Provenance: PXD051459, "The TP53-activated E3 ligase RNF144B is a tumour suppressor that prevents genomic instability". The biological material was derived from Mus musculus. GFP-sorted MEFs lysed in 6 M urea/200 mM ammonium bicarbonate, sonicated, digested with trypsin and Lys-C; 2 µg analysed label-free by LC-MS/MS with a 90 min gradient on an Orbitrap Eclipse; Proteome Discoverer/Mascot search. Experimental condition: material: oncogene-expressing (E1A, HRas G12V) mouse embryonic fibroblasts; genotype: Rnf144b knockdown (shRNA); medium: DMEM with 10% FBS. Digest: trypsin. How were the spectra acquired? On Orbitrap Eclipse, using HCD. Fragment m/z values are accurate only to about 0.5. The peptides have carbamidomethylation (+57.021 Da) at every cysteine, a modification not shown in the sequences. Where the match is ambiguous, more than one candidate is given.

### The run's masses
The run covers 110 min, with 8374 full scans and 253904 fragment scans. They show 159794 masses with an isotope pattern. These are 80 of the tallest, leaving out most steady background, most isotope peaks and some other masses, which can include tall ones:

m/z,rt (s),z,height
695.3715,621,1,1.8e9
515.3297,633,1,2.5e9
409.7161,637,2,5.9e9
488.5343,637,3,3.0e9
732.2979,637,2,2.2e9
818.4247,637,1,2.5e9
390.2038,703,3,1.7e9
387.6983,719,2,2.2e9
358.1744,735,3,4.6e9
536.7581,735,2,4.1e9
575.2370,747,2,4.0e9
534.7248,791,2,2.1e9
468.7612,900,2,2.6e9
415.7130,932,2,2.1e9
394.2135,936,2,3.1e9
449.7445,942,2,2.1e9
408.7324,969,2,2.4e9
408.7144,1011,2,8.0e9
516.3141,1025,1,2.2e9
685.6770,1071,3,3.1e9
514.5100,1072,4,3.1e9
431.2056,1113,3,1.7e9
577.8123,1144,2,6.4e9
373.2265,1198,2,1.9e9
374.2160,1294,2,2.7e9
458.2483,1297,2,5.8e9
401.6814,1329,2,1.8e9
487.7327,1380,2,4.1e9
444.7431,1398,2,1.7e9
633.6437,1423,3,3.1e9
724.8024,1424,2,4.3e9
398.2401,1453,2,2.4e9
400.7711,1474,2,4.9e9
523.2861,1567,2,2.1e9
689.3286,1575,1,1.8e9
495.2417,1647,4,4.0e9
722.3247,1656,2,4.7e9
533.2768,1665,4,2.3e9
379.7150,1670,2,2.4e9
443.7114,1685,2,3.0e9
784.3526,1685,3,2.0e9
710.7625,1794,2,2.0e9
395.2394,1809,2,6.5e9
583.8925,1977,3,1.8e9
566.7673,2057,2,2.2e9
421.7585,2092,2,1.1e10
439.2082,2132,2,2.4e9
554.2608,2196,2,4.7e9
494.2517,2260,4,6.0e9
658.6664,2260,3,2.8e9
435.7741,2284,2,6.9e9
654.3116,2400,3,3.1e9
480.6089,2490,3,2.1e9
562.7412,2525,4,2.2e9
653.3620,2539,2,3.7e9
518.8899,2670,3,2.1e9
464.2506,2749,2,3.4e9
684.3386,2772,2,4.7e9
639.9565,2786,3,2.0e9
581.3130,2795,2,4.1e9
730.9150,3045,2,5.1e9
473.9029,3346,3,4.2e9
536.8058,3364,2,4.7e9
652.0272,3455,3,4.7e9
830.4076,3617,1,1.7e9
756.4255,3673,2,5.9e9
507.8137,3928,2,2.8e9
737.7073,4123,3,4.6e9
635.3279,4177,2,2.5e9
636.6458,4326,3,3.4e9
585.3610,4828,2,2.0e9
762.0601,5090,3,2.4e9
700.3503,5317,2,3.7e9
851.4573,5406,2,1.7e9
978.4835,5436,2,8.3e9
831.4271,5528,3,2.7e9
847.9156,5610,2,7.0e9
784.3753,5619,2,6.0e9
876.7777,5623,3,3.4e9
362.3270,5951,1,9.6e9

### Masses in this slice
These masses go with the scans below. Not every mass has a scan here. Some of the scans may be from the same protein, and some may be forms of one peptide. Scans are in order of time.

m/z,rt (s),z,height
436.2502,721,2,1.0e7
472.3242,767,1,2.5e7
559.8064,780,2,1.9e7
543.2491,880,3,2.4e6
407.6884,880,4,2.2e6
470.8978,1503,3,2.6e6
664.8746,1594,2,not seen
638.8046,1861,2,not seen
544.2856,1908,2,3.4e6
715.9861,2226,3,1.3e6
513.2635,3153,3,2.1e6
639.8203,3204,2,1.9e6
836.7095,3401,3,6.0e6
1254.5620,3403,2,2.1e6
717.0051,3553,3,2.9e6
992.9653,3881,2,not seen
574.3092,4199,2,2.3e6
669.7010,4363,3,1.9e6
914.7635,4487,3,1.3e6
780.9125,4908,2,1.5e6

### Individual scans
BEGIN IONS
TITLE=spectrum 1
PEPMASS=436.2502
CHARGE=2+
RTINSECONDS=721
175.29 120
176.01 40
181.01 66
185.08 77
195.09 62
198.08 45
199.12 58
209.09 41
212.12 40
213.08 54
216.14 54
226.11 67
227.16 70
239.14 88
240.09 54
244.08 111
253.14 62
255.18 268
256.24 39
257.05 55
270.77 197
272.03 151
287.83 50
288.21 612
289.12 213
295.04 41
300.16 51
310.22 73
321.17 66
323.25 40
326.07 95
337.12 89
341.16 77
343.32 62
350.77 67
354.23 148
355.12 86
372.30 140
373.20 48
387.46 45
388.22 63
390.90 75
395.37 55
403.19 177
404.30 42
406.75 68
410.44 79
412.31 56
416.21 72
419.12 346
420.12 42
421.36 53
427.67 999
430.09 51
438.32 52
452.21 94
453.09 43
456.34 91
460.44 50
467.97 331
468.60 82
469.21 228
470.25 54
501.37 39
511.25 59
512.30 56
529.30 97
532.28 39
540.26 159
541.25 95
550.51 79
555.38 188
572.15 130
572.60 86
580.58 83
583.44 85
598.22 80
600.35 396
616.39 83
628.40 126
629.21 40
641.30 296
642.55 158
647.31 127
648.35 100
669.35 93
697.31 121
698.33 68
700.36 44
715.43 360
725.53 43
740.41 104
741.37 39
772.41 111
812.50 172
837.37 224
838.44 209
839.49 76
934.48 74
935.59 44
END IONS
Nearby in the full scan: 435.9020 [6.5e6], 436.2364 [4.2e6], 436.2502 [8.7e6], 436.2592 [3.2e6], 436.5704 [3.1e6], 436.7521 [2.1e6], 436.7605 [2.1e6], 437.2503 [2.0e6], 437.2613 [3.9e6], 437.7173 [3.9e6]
Fragment ions: 255.18 [y2-NH3]; 300.16 [b2-NH3]; 343.32 [y3]; 388.22 [a3]; 416.21 [b3]; 427.67 [precursor-H2O++]; 438.32 [y4-H2O]; 456.34 [y4]; 511.25 [b4-H2O]; 529.30 [b4]; 555.38 [y5]; 600.35 [b5]; 669.35 [a6]; 697.31 [b6]; 715.43 [y6]
Proposed peptides:
1) RCVLAPR (confidence 99%)

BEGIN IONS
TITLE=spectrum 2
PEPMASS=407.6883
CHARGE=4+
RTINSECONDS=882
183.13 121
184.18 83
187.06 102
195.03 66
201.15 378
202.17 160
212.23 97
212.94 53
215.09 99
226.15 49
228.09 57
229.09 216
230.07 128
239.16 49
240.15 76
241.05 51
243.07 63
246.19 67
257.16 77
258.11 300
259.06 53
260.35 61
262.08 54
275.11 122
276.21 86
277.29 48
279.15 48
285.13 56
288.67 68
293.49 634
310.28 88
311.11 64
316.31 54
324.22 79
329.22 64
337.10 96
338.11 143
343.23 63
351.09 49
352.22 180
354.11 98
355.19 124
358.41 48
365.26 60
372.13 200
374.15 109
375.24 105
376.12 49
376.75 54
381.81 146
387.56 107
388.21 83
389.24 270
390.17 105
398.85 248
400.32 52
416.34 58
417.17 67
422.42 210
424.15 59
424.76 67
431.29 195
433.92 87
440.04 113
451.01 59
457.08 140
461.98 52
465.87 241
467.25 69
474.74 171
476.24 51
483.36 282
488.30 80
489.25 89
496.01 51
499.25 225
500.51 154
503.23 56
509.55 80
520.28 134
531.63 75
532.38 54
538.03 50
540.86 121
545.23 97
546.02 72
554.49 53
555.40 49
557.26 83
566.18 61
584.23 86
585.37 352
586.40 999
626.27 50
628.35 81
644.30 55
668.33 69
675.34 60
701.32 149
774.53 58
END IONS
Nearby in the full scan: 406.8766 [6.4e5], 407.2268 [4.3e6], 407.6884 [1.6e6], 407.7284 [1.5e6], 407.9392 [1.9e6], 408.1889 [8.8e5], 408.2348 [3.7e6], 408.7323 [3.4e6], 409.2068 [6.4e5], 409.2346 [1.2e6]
Fragment ions: 187.06 [a2]; 215.09 [b2]; 275.11 [y2]; 352.22 [b6++]; 389.24 [y3]; 431.29 [b8++]; 474.74 [b9++]; 520.28 [y4]; 774.53 [b7]
Proposed peptides:
1) VDTHIHASSCMNQK (confidence 99%)

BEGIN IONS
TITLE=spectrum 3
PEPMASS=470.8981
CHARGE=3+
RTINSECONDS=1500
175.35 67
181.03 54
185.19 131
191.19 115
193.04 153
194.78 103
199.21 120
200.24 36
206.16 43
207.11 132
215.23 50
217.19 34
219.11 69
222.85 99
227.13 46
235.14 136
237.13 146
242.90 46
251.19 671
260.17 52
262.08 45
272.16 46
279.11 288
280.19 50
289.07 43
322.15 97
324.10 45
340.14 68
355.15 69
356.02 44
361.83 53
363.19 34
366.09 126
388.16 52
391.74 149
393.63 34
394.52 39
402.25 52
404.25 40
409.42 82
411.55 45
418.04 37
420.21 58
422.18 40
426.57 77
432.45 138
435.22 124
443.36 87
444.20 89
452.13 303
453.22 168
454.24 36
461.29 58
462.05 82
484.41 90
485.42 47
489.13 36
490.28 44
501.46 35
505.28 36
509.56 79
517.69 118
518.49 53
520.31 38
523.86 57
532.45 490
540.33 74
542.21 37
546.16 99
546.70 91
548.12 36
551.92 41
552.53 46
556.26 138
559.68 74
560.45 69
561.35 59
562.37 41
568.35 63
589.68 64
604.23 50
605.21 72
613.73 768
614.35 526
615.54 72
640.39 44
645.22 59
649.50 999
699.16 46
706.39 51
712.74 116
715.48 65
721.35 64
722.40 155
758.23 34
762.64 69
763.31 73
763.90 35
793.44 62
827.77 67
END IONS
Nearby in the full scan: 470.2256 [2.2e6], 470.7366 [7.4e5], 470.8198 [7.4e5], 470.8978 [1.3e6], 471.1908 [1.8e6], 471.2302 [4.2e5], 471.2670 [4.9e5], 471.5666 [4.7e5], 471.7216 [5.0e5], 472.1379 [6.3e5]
Fragment ions: 185.19 [b2]; 222.85 [y3++]; 443.36 [y7-H2O++]; 444.20 [y3]; 452.13 [y7++]; 484.41 [b8++]; 532.45 [y8++]; 613.73 [y9++]; 649.50 [y10++]
Proposed peptides:
1) LAYCQSEDLRR (confidence 99%)

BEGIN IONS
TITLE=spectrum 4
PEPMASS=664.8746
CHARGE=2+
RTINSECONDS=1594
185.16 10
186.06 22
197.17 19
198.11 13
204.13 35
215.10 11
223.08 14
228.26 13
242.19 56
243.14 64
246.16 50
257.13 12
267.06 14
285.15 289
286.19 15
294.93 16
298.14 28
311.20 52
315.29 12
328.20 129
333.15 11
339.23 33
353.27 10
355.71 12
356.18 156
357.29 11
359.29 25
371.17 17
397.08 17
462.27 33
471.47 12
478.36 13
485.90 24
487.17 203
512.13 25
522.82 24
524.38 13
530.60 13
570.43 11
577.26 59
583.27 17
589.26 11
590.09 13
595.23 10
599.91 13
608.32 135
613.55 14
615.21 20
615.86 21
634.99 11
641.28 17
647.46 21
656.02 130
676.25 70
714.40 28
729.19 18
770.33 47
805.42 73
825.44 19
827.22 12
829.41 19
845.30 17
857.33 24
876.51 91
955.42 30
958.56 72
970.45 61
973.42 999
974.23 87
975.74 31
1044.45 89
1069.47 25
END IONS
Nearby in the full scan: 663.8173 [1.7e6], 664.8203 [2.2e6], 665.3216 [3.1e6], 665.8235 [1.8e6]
Fragment ions: 242.19 [b2]; 246.16 [y2]; 356.18 [b6-H2O++]; 359.29 [y3]; 608.32 [y10++]; 615.21 [b5]; 656.02 [precursor-H2O++]; 714.40 [y6]; 857.33 [b7]; 958.56 [y8]; 970.45 [b8]; 1069.47 [y9-H2O]
Proposed peptides:
1) IKEEDNQLIVK (confidence 99%)

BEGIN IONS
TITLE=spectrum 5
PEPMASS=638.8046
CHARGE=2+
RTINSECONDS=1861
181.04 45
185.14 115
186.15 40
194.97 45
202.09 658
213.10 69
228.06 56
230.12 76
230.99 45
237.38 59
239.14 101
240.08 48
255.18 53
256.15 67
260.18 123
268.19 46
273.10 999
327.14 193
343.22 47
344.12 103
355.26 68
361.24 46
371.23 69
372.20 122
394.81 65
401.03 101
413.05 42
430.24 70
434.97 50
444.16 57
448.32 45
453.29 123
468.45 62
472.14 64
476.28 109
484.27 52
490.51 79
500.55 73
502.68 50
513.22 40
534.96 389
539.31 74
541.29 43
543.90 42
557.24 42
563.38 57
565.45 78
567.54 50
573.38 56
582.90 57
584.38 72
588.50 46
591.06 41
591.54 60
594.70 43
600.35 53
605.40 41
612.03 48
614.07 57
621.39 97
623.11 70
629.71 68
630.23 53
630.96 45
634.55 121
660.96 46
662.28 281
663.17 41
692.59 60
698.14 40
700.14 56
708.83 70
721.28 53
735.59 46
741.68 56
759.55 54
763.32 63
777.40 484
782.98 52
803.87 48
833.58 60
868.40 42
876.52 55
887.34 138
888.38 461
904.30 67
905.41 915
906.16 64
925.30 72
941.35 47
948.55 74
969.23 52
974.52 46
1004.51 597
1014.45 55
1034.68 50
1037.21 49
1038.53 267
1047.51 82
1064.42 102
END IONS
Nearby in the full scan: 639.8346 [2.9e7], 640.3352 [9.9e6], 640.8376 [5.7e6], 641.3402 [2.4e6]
Fragment ions: 185.14 [b2-NH3]; 202.09 [b2]; 255.18 [b3-H2O]; 256.15 [b3-NH3]; 260.18 [y2]; 273.10 [b3]; 344.12 [a4]; 355.26 [b4-NH3]; 371.23 [y3-H2O]; 372.20 [b4]; 453.29 [y8++]; 476.28 [y4]; 662.28 [y6]; 663.17 [y6 M+1]; 777.40 [y7]; 887.34 [y8-H2O]; 888.38 [b9]; 905.41 [y8]; 1004.51 [y9]
Proposed peptides:
1) SNAVQDADSELK (confidence 99%)

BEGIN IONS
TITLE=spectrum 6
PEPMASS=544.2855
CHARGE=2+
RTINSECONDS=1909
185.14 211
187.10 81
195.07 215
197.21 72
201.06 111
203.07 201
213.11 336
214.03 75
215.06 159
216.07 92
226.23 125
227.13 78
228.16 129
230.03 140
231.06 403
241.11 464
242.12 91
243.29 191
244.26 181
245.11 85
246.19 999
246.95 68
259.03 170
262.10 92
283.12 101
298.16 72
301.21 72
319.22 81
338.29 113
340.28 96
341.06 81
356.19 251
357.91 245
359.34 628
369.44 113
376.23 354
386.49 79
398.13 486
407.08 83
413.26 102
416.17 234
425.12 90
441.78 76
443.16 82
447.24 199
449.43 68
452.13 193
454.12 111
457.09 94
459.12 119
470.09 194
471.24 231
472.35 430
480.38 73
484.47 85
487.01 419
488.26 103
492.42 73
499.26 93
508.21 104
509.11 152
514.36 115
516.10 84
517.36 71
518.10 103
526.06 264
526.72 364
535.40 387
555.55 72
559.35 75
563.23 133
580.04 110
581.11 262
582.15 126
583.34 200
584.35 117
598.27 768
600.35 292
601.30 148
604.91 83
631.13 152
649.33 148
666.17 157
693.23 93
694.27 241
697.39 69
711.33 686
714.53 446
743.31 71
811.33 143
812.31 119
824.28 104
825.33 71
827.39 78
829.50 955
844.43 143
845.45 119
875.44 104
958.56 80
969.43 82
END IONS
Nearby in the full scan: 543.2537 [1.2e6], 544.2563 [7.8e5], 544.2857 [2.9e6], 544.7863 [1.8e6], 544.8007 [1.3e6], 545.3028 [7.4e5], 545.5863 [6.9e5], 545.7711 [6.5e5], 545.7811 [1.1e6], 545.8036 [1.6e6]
Relative to scan 4, the neutral mass is about 241.18 Da lighter. The peaks in common include scan 4's y2, y3, y6 and y8.
Fragment ions: 228.16 [y2-H2O]; 231.06 [a2]; 241.11 [b2-H2O]; 246.19 [y2]; 259.03 [b2]; 356.19 [b3-H2O]; 357.91 [y6++]; 359.34 [y3]; 472.35 [y4]; 535.40 [precursor-H2O++]; 598.27 [b5-H2O]; 600.35 [y5]; 601.30 [y5 M+1]; 697.39 [y6-NH3]; 711.33 [b6-H2O]; 714.53 [y6]; 829.50 [y7]; 958.56 [y8]
Proposed peptides:
1) EEDNQLIVK (confidence 99%)

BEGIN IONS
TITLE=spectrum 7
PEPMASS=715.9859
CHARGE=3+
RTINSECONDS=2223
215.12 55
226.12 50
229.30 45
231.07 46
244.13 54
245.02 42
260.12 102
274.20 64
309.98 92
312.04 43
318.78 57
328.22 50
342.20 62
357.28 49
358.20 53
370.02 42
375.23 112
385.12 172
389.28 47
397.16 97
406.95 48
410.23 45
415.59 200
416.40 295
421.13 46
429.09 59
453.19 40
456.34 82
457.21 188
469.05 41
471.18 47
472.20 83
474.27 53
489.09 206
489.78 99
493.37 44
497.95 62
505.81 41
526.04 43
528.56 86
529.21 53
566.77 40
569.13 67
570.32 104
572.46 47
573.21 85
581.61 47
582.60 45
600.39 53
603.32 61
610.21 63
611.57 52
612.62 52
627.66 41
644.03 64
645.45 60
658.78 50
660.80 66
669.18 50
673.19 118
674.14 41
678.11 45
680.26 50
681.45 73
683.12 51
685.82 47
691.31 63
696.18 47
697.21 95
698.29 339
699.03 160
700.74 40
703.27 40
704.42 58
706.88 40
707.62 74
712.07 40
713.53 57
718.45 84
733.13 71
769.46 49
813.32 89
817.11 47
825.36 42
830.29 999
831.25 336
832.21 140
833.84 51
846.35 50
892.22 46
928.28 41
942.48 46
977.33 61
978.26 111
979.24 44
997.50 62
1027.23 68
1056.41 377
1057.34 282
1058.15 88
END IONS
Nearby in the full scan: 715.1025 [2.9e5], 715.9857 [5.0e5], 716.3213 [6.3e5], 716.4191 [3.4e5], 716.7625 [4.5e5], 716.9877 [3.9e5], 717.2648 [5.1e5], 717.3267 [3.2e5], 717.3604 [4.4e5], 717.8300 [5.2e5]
Fragment ions: 385.12 [b3]; 415.59 [y6++]; 471.18 [b8++]; 472.20 [y3]; 489.09 [y7++]; 528.56 [b9++]; 573.21 [y4]; 610.21 [b5]; 658.78 [b11++]; 680.26 [b6-NH3]; 697.21 [b6]; 698.29 [b12-H2O++]; 813.32 [y6-NH3]; 830.29 [y6]; 831.25 [y6 M+1]; 977.33 [y7]; 1056.41 [b9]; 1057.34 [b9 M+1]
Proposed peptides:
1) RVEPQSEDDLFPCTCHR (confidence 99%)

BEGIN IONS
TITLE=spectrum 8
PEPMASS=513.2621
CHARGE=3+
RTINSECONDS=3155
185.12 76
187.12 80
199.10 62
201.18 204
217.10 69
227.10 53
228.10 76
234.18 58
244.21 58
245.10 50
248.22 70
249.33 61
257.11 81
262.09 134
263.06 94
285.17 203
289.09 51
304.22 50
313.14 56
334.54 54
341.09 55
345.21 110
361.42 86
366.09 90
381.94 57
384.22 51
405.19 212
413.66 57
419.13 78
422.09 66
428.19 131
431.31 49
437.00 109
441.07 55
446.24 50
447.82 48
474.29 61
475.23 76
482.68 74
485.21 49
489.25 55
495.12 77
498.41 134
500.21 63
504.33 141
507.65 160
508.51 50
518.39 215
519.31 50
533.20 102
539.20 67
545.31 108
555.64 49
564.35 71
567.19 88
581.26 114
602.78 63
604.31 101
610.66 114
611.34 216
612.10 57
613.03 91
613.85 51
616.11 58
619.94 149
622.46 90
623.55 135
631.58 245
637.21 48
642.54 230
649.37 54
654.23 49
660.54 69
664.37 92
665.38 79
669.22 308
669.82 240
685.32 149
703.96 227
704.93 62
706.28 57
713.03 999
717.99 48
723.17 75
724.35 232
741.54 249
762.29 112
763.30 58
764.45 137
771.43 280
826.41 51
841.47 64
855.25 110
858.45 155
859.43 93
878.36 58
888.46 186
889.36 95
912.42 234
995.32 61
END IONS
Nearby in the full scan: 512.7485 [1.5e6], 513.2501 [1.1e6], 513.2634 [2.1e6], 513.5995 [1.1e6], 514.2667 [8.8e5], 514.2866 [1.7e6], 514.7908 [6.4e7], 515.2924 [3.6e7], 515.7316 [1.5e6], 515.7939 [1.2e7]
Fragment ions: 201.18 [b2]; 428.19 [b4]; 474.29 [y3]; 498.41 [y8++]; 507.65 [precursor-H2O+++]; 533.20 [b10++]; 545.31 [y4]; 619.94 [y10++]; 669.22 [y11++]; 713.03 [y12++]; 771.43 [y6]; 858.45 [y7]; 859.43 [y7 M+1]
Proposed peptides:
1) LSVQDHSPEALWR (confidence 99%)

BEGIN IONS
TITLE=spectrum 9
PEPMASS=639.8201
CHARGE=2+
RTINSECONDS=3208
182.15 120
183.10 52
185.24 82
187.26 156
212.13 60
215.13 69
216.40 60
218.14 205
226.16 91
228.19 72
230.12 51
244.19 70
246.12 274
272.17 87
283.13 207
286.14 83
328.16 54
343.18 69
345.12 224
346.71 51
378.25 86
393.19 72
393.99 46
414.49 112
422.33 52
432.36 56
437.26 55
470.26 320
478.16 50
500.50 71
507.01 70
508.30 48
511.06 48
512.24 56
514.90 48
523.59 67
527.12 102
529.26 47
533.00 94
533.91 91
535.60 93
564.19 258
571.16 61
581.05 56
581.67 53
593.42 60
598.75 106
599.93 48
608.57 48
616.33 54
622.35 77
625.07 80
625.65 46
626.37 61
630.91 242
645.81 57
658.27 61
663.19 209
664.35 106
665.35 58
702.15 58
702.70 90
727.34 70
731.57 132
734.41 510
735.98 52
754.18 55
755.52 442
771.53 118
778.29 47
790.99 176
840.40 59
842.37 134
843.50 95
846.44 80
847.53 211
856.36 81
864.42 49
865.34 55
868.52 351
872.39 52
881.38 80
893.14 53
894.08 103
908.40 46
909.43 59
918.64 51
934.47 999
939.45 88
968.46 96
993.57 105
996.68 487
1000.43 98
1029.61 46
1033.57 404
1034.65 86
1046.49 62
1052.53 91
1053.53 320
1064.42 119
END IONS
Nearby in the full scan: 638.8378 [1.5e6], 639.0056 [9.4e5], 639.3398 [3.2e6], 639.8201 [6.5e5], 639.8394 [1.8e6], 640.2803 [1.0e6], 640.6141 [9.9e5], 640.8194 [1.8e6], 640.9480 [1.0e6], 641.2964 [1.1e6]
Fragment ions: 218.14 [a2]; 246.12 [b2]; 328.16 [b3-NH3]; 345.12 [b3]; 564.19 [y5]; 616.33 [b6]; 630.91 [precursor-H2O++]; 663.19 [y6]; 664.35 [y6 M+1]; 734.41 [y7]; 847.53 [y8]; 934.47 [y9]; 1033.57 [y10]; 1034.65 [y10 M+1]
Proposed peptides:
1) NMVSIAVGCATR (confidence 99%)

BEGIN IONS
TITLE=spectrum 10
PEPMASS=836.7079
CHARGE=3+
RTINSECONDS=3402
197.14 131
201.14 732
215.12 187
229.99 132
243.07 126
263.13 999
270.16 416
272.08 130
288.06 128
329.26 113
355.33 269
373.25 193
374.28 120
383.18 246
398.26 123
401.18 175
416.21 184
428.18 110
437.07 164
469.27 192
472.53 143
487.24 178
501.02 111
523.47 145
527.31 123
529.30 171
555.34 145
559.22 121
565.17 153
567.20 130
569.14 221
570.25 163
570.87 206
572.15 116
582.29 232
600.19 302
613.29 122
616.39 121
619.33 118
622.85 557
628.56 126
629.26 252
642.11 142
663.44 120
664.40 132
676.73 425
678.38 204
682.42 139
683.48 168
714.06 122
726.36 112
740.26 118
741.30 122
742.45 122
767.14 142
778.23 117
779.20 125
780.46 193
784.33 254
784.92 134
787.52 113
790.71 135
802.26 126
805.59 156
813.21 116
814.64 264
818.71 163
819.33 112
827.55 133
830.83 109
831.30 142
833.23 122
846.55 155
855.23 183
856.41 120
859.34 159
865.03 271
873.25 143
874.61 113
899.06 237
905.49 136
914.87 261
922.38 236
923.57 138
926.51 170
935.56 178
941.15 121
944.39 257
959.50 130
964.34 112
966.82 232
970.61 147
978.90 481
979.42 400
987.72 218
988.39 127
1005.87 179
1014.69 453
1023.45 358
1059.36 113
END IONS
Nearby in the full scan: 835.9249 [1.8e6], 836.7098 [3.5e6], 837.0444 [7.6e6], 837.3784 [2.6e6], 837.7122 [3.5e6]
Fragment ions: 201.14 [b2]; 263.13 [y2]; 270.16 [b3-H2O]; 288.06 [b3]; 383.18 [b4-H2O]; 401.18 [b4]; 529.30 [b5]; 582.29 [b6-H2O]; 600.19 [b6]; 682.42 [y12++]; 784.33 [b17++ or b8-H2O]; 802.26 [b8]; 941.15 [y8]; 944.39 [b10 or b19++]; 978.90 [b20-H2O++]; 1014.69 [b21-H2O++]; 1023.45 [b21++]
Proposed peptides:
1) ISSIQATTAAGSGHPTSCCSAAEIM (confidence 99%)

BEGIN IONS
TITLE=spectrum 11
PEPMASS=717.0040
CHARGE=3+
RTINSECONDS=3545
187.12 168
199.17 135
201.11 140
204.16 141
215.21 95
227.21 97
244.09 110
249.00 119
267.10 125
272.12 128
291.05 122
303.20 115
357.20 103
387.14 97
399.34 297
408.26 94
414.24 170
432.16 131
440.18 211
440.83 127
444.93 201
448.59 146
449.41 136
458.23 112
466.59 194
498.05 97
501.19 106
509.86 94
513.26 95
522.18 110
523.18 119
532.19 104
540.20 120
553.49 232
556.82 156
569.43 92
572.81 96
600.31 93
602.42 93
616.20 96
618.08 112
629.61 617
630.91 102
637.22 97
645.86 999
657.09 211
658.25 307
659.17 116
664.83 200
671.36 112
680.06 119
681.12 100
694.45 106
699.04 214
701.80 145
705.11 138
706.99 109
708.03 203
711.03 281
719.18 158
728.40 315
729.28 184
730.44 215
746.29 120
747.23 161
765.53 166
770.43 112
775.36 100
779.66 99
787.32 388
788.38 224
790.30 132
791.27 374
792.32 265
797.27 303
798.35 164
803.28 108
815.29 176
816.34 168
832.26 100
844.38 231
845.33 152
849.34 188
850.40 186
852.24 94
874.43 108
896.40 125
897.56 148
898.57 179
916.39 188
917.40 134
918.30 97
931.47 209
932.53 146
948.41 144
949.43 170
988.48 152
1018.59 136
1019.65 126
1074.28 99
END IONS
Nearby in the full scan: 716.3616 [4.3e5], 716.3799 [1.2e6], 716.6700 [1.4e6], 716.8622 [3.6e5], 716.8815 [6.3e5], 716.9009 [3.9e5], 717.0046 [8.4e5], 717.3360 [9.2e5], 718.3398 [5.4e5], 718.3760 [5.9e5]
Fragment ions: 244.09 [a3]; 272.12 [b3]; 291.05 [y3]; 432.16 [b4]; 532.19 [y5]; 629.61 [y6]; 630.91 [y13++]; 730.44 [y7]; 787.32 [y8]; 788.38 [y8 M+1]; 791.27 [b7]; 916.39 [y9]; 917.40 [y9 M+1]; 1074.28 [b10 or y11]
Proposed peptides:
1) AAECPDFPVSSAEGTPIQGSK isolated at M+1 (confidence 98%)

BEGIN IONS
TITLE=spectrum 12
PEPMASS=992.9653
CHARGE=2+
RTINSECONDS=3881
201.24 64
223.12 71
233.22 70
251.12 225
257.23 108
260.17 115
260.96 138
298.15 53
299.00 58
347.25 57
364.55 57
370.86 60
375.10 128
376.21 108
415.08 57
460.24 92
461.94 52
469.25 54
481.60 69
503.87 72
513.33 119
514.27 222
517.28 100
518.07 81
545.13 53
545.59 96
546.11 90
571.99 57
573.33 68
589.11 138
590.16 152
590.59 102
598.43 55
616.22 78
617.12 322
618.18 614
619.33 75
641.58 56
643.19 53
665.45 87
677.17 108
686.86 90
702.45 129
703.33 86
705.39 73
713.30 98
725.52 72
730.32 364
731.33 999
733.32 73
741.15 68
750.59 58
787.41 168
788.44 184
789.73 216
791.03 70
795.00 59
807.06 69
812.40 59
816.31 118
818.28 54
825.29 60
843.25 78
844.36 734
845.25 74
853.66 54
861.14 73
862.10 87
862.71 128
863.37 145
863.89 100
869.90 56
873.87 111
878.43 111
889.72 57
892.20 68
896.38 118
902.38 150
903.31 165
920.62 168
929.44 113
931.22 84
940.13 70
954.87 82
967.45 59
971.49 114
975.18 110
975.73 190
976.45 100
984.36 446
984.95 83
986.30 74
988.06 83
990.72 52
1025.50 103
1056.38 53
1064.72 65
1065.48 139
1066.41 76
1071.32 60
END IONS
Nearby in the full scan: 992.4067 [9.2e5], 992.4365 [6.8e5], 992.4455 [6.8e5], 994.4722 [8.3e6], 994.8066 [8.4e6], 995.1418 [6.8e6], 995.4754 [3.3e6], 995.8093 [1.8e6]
Fragment ions: 233.22 [a2]; 260.17 [y2]; 260.96 [b2]; 375.10 [y3]; 517.28 [a4]; 545.13 [b4]; 616.22 [y5]; 677.17 [a5]; 705.39 [b5]; 713.30 [y6-NH3]; 730.32 [y6]; 787.41 [y7]; 902.38 [y8 or b7-H2O]; 903.31 [b7-NH3]; 984.36 [precursor-H2O++]; 1065.48 [y9]
Proposed peptides:
1) LFFHCSQYN[Deamidated]GNLQDLK (confidence 75%)
2) LFFHCSQYNGN[Deamidated]LQDLK (confidence 10%)
3) LFFHCSQYNGNLQ[Deamidated]DLK (confidence 10%)
Positional isomers that this scan does not fully resolve.

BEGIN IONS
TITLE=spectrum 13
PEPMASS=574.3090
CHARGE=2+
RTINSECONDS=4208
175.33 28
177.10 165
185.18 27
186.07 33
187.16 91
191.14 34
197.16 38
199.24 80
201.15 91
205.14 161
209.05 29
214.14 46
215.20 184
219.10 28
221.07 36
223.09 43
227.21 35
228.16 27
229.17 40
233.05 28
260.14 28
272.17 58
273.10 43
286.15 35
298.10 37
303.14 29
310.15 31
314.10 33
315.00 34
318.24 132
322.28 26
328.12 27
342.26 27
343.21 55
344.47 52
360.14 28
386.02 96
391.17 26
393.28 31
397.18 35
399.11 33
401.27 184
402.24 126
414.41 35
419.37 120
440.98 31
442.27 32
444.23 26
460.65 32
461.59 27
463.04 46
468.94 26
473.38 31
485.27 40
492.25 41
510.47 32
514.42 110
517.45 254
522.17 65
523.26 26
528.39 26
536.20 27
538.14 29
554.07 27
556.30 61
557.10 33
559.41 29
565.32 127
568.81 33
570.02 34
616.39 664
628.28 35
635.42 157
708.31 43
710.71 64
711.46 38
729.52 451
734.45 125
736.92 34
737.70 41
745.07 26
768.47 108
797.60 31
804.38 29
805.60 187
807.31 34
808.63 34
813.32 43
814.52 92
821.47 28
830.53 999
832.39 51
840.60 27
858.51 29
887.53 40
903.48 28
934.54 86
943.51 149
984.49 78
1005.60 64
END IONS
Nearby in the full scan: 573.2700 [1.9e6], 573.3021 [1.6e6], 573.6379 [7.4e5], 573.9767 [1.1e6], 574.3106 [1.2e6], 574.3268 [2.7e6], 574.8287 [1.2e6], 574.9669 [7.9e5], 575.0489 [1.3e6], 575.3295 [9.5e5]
Fragment ions: 214.14 [b3]; 318.24 [y5++]; 322.28 [y2]; 343.21 [b4]; 393.28 [y3]; 522.17 [y4]; 523.26 [y4 M+1]; 565.32 [precursor-H2O++]; 635.42 [y5]; 734.45 [y6]; 805.60 [y7]; 934.54 [y8]; 1005.60 [y9]
Proposed peptides:
1) AAAEAVLEAFR (confidence 90%)

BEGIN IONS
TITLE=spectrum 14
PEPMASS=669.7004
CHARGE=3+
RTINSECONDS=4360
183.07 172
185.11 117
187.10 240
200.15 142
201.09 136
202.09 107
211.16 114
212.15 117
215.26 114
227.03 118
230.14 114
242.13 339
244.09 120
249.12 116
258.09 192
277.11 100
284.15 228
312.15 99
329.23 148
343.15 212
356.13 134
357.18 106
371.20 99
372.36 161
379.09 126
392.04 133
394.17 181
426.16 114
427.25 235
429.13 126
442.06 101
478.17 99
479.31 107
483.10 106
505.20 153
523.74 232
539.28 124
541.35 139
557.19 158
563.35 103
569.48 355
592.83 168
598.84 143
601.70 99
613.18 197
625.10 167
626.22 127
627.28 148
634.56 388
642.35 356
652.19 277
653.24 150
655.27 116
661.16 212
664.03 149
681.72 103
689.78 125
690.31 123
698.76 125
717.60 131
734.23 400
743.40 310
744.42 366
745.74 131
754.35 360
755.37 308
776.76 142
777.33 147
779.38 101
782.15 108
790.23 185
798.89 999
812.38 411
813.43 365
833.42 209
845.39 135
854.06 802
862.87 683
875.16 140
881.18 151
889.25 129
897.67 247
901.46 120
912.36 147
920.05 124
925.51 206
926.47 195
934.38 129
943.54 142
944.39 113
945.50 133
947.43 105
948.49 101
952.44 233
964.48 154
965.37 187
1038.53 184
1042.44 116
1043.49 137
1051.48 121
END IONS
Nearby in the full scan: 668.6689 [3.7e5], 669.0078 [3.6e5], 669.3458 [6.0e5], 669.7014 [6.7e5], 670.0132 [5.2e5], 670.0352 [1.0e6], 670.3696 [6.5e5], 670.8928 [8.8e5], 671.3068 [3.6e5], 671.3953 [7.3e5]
Fragment ions: 258.09 [y2-NH3]; 284.15 [b3]; 394.17 [b4-H2O]; 505.20 [y4]; 541.35 [b5]; 634.56 [y11++]; 642.35 [y5]; 734.23 [y13++]; 755.37 [y6]; 798.89 [y14++]; 812.38 [y7]; 862.87 [y15++]; 925.51 [y8]; 1038.53 [y9]
Proposed peptides:
1) GLLQEAQTQLIGLHTEQK (confidence 99%)

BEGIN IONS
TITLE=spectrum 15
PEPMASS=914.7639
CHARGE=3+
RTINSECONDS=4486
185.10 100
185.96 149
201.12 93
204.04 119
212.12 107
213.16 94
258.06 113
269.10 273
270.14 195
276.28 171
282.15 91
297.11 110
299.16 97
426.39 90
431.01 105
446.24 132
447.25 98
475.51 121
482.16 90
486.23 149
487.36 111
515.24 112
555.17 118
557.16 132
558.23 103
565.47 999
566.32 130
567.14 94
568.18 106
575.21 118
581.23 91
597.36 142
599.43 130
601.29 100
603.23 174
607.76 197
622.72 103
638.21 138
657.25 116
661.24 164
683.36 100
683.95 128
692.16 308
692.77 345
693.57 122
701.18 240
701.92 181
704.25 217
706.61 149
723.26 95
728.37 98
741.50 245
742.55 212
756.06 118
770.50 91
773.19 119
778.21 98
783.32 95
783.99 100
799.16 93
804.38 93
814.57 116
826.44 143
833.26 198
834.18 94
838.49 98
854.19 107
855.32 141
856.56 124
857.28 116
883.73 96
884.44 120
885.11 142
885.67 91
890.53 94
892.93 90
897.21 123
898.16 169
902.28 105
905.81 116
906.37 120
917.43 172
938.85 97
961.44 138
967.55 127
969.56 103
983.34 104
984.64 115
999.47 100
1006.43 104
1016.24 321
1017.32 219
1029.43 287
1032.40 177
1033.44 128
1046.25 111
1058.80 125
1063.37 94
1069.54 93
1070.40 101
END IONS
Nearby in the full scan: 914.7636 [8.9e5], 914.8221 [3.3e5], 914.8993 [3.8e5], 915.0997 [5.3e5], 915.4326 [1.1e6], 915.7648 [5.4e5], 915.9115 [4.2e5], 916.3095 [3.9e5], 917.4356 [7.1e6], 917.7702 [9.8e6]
Fragment ions: 446.24 [y4]; 486.23 [b4]; 565.47 [y10++]; 575.21 [y5]; 601.29 [b5]; 692.77 [b13-H2O++]; 701.18 [b13++]; 704.25 [y6]; 773.19 [b7]; 814.57 [y15++]; 833.26 [y7]; 834.18 [y7 M+1]; 902.28 [b8]; 961.44 [y8]; 1016.24 [b9]; 1017.32 [b9 M+1]; 1032.40 [y9]; 1033.44 [y9 M+1]
Proposed peptides:
1) VAWEDGDENVGQTVIPAQEEEGIEK (confidence 99%)

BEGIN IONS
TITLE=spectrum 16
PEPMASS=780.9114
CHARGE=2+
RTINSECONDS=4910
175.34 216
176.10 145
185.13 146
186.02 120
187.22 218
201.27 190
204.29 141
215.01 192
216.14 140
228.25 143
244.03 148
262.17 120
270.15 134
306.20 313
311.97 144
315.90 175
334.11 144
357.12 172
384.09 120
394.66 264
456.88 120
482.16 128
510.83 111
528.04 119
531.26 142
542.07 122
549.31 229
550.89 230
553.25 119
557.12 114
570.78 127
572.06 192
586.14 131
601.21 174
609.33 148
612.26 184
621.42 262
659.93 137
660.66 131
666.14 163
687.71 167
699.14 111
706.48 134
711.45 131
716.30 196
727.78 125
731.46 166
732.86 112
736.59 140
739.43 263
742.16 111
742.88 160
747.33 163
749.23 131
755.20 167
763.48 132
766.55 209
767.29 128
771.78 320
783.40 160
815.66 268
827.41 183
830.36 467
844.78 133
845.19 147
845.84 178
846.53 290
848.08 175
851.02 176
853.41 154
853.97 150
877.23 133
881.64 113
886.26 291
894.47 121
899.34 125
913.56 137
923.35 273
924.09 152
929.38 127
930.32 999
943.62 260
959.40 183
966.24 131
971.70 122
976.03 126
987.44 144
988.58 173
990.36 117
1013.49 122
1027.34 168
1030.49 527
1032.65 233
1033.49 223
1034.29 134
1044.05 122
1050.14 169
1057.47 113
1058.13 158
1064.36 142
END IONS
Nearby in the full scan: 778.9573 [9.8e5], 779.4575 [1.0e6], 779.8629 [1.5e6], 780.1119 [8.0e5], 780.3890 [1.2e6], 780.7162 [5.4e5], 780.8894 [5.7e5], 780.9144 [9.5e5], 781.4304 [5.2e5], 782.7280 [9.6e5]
Fragment ions: 204.29 [y2]; 270.15 [b3-H2O]; 384.09 [b4-H2O]; 531.26 [b5 or y5]; 601.21 [b6-NH3]; 731.46 [b7]; 771.78 [precursor-H2O++]; 830.36 [y8]; 943.62 [y9]; 1013.49 [b10-NH3 or y10-NH3]; 1030.49 [y10 or b10]
Proposed peptides:
1) SSLNESLGLEDLVGK (confidence 90%)

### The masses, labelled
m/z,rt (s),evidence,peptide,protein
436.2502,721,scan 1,RCVLAPR,Nbdy
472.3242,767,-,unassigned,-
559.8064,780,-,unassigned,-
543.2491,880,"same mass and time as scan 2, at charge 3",VDTHIHASSCMNQK,Ampd2
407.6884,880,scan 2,VDTHIHASSCMNQK,Ampd2
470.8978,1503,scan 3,LAYCQSEDLRR,Prim2
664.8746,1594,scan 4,IKEEDNQLIVK,Cd82
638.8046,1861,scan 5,SNAVQDADSELK,Zmym4
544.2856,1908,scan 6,EEDNQLIVK,Cd82
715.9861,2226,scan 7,RVEPQSEDDLFPCTCHR,Poglut2
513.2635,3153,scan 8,LSVQDHSPEALWR,Dst
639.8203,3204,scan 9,NMVSIAVGCATR,Tkt
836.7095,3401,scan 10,ISSIQATTAAGSGHPTSCCSAAEIM,Tkt
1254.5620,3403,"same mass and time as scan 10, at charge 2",ISSIQATTAAGSGHPTSCCSAAEIM,Tkt
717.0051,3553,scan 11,AAECPDFPVSSAEGTPIQGSK isolated at M+1,Dst
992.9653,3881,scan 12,LFFHCSQYN[Deamidated]GNLQDLK (site uncertain),Csde1
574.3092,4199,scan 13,AAAEAVLEAFR,Spag5
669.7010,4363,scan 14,GLLQEAQTQLIGLHTEQK,Spag5
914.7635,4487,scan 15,VAWEDGDENVGQTVIPAQEEEGIEK,Ddrgk1
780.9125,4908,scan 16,SSLNESLGLEDLVGK,Spag5

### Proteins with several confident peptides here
- Scans 4 and 6: 2 peptides of CD82 antigen (Cd82, P40237). These scans cover residues 179-189 of its 266 residues.
- Scans 8 and 11: 2 peptides of Dystonin (Dst, S4R1P5). These scans cover residues 5745-5757 and 7577-7597 of its 7717 residues.
- Scans 9 and 10: 2 peptides of Transketolase (Tkt, P40142). These scans cover residues 24-48 and 368-379 of its 623 residues.
- Scans 13, 14 and 16: 3 peptides of Sperm-associated antigen 5 (Spag5, Q7TME2). These scans cover residues 160-174, 550-560 and 582-599 of its 1165 residues.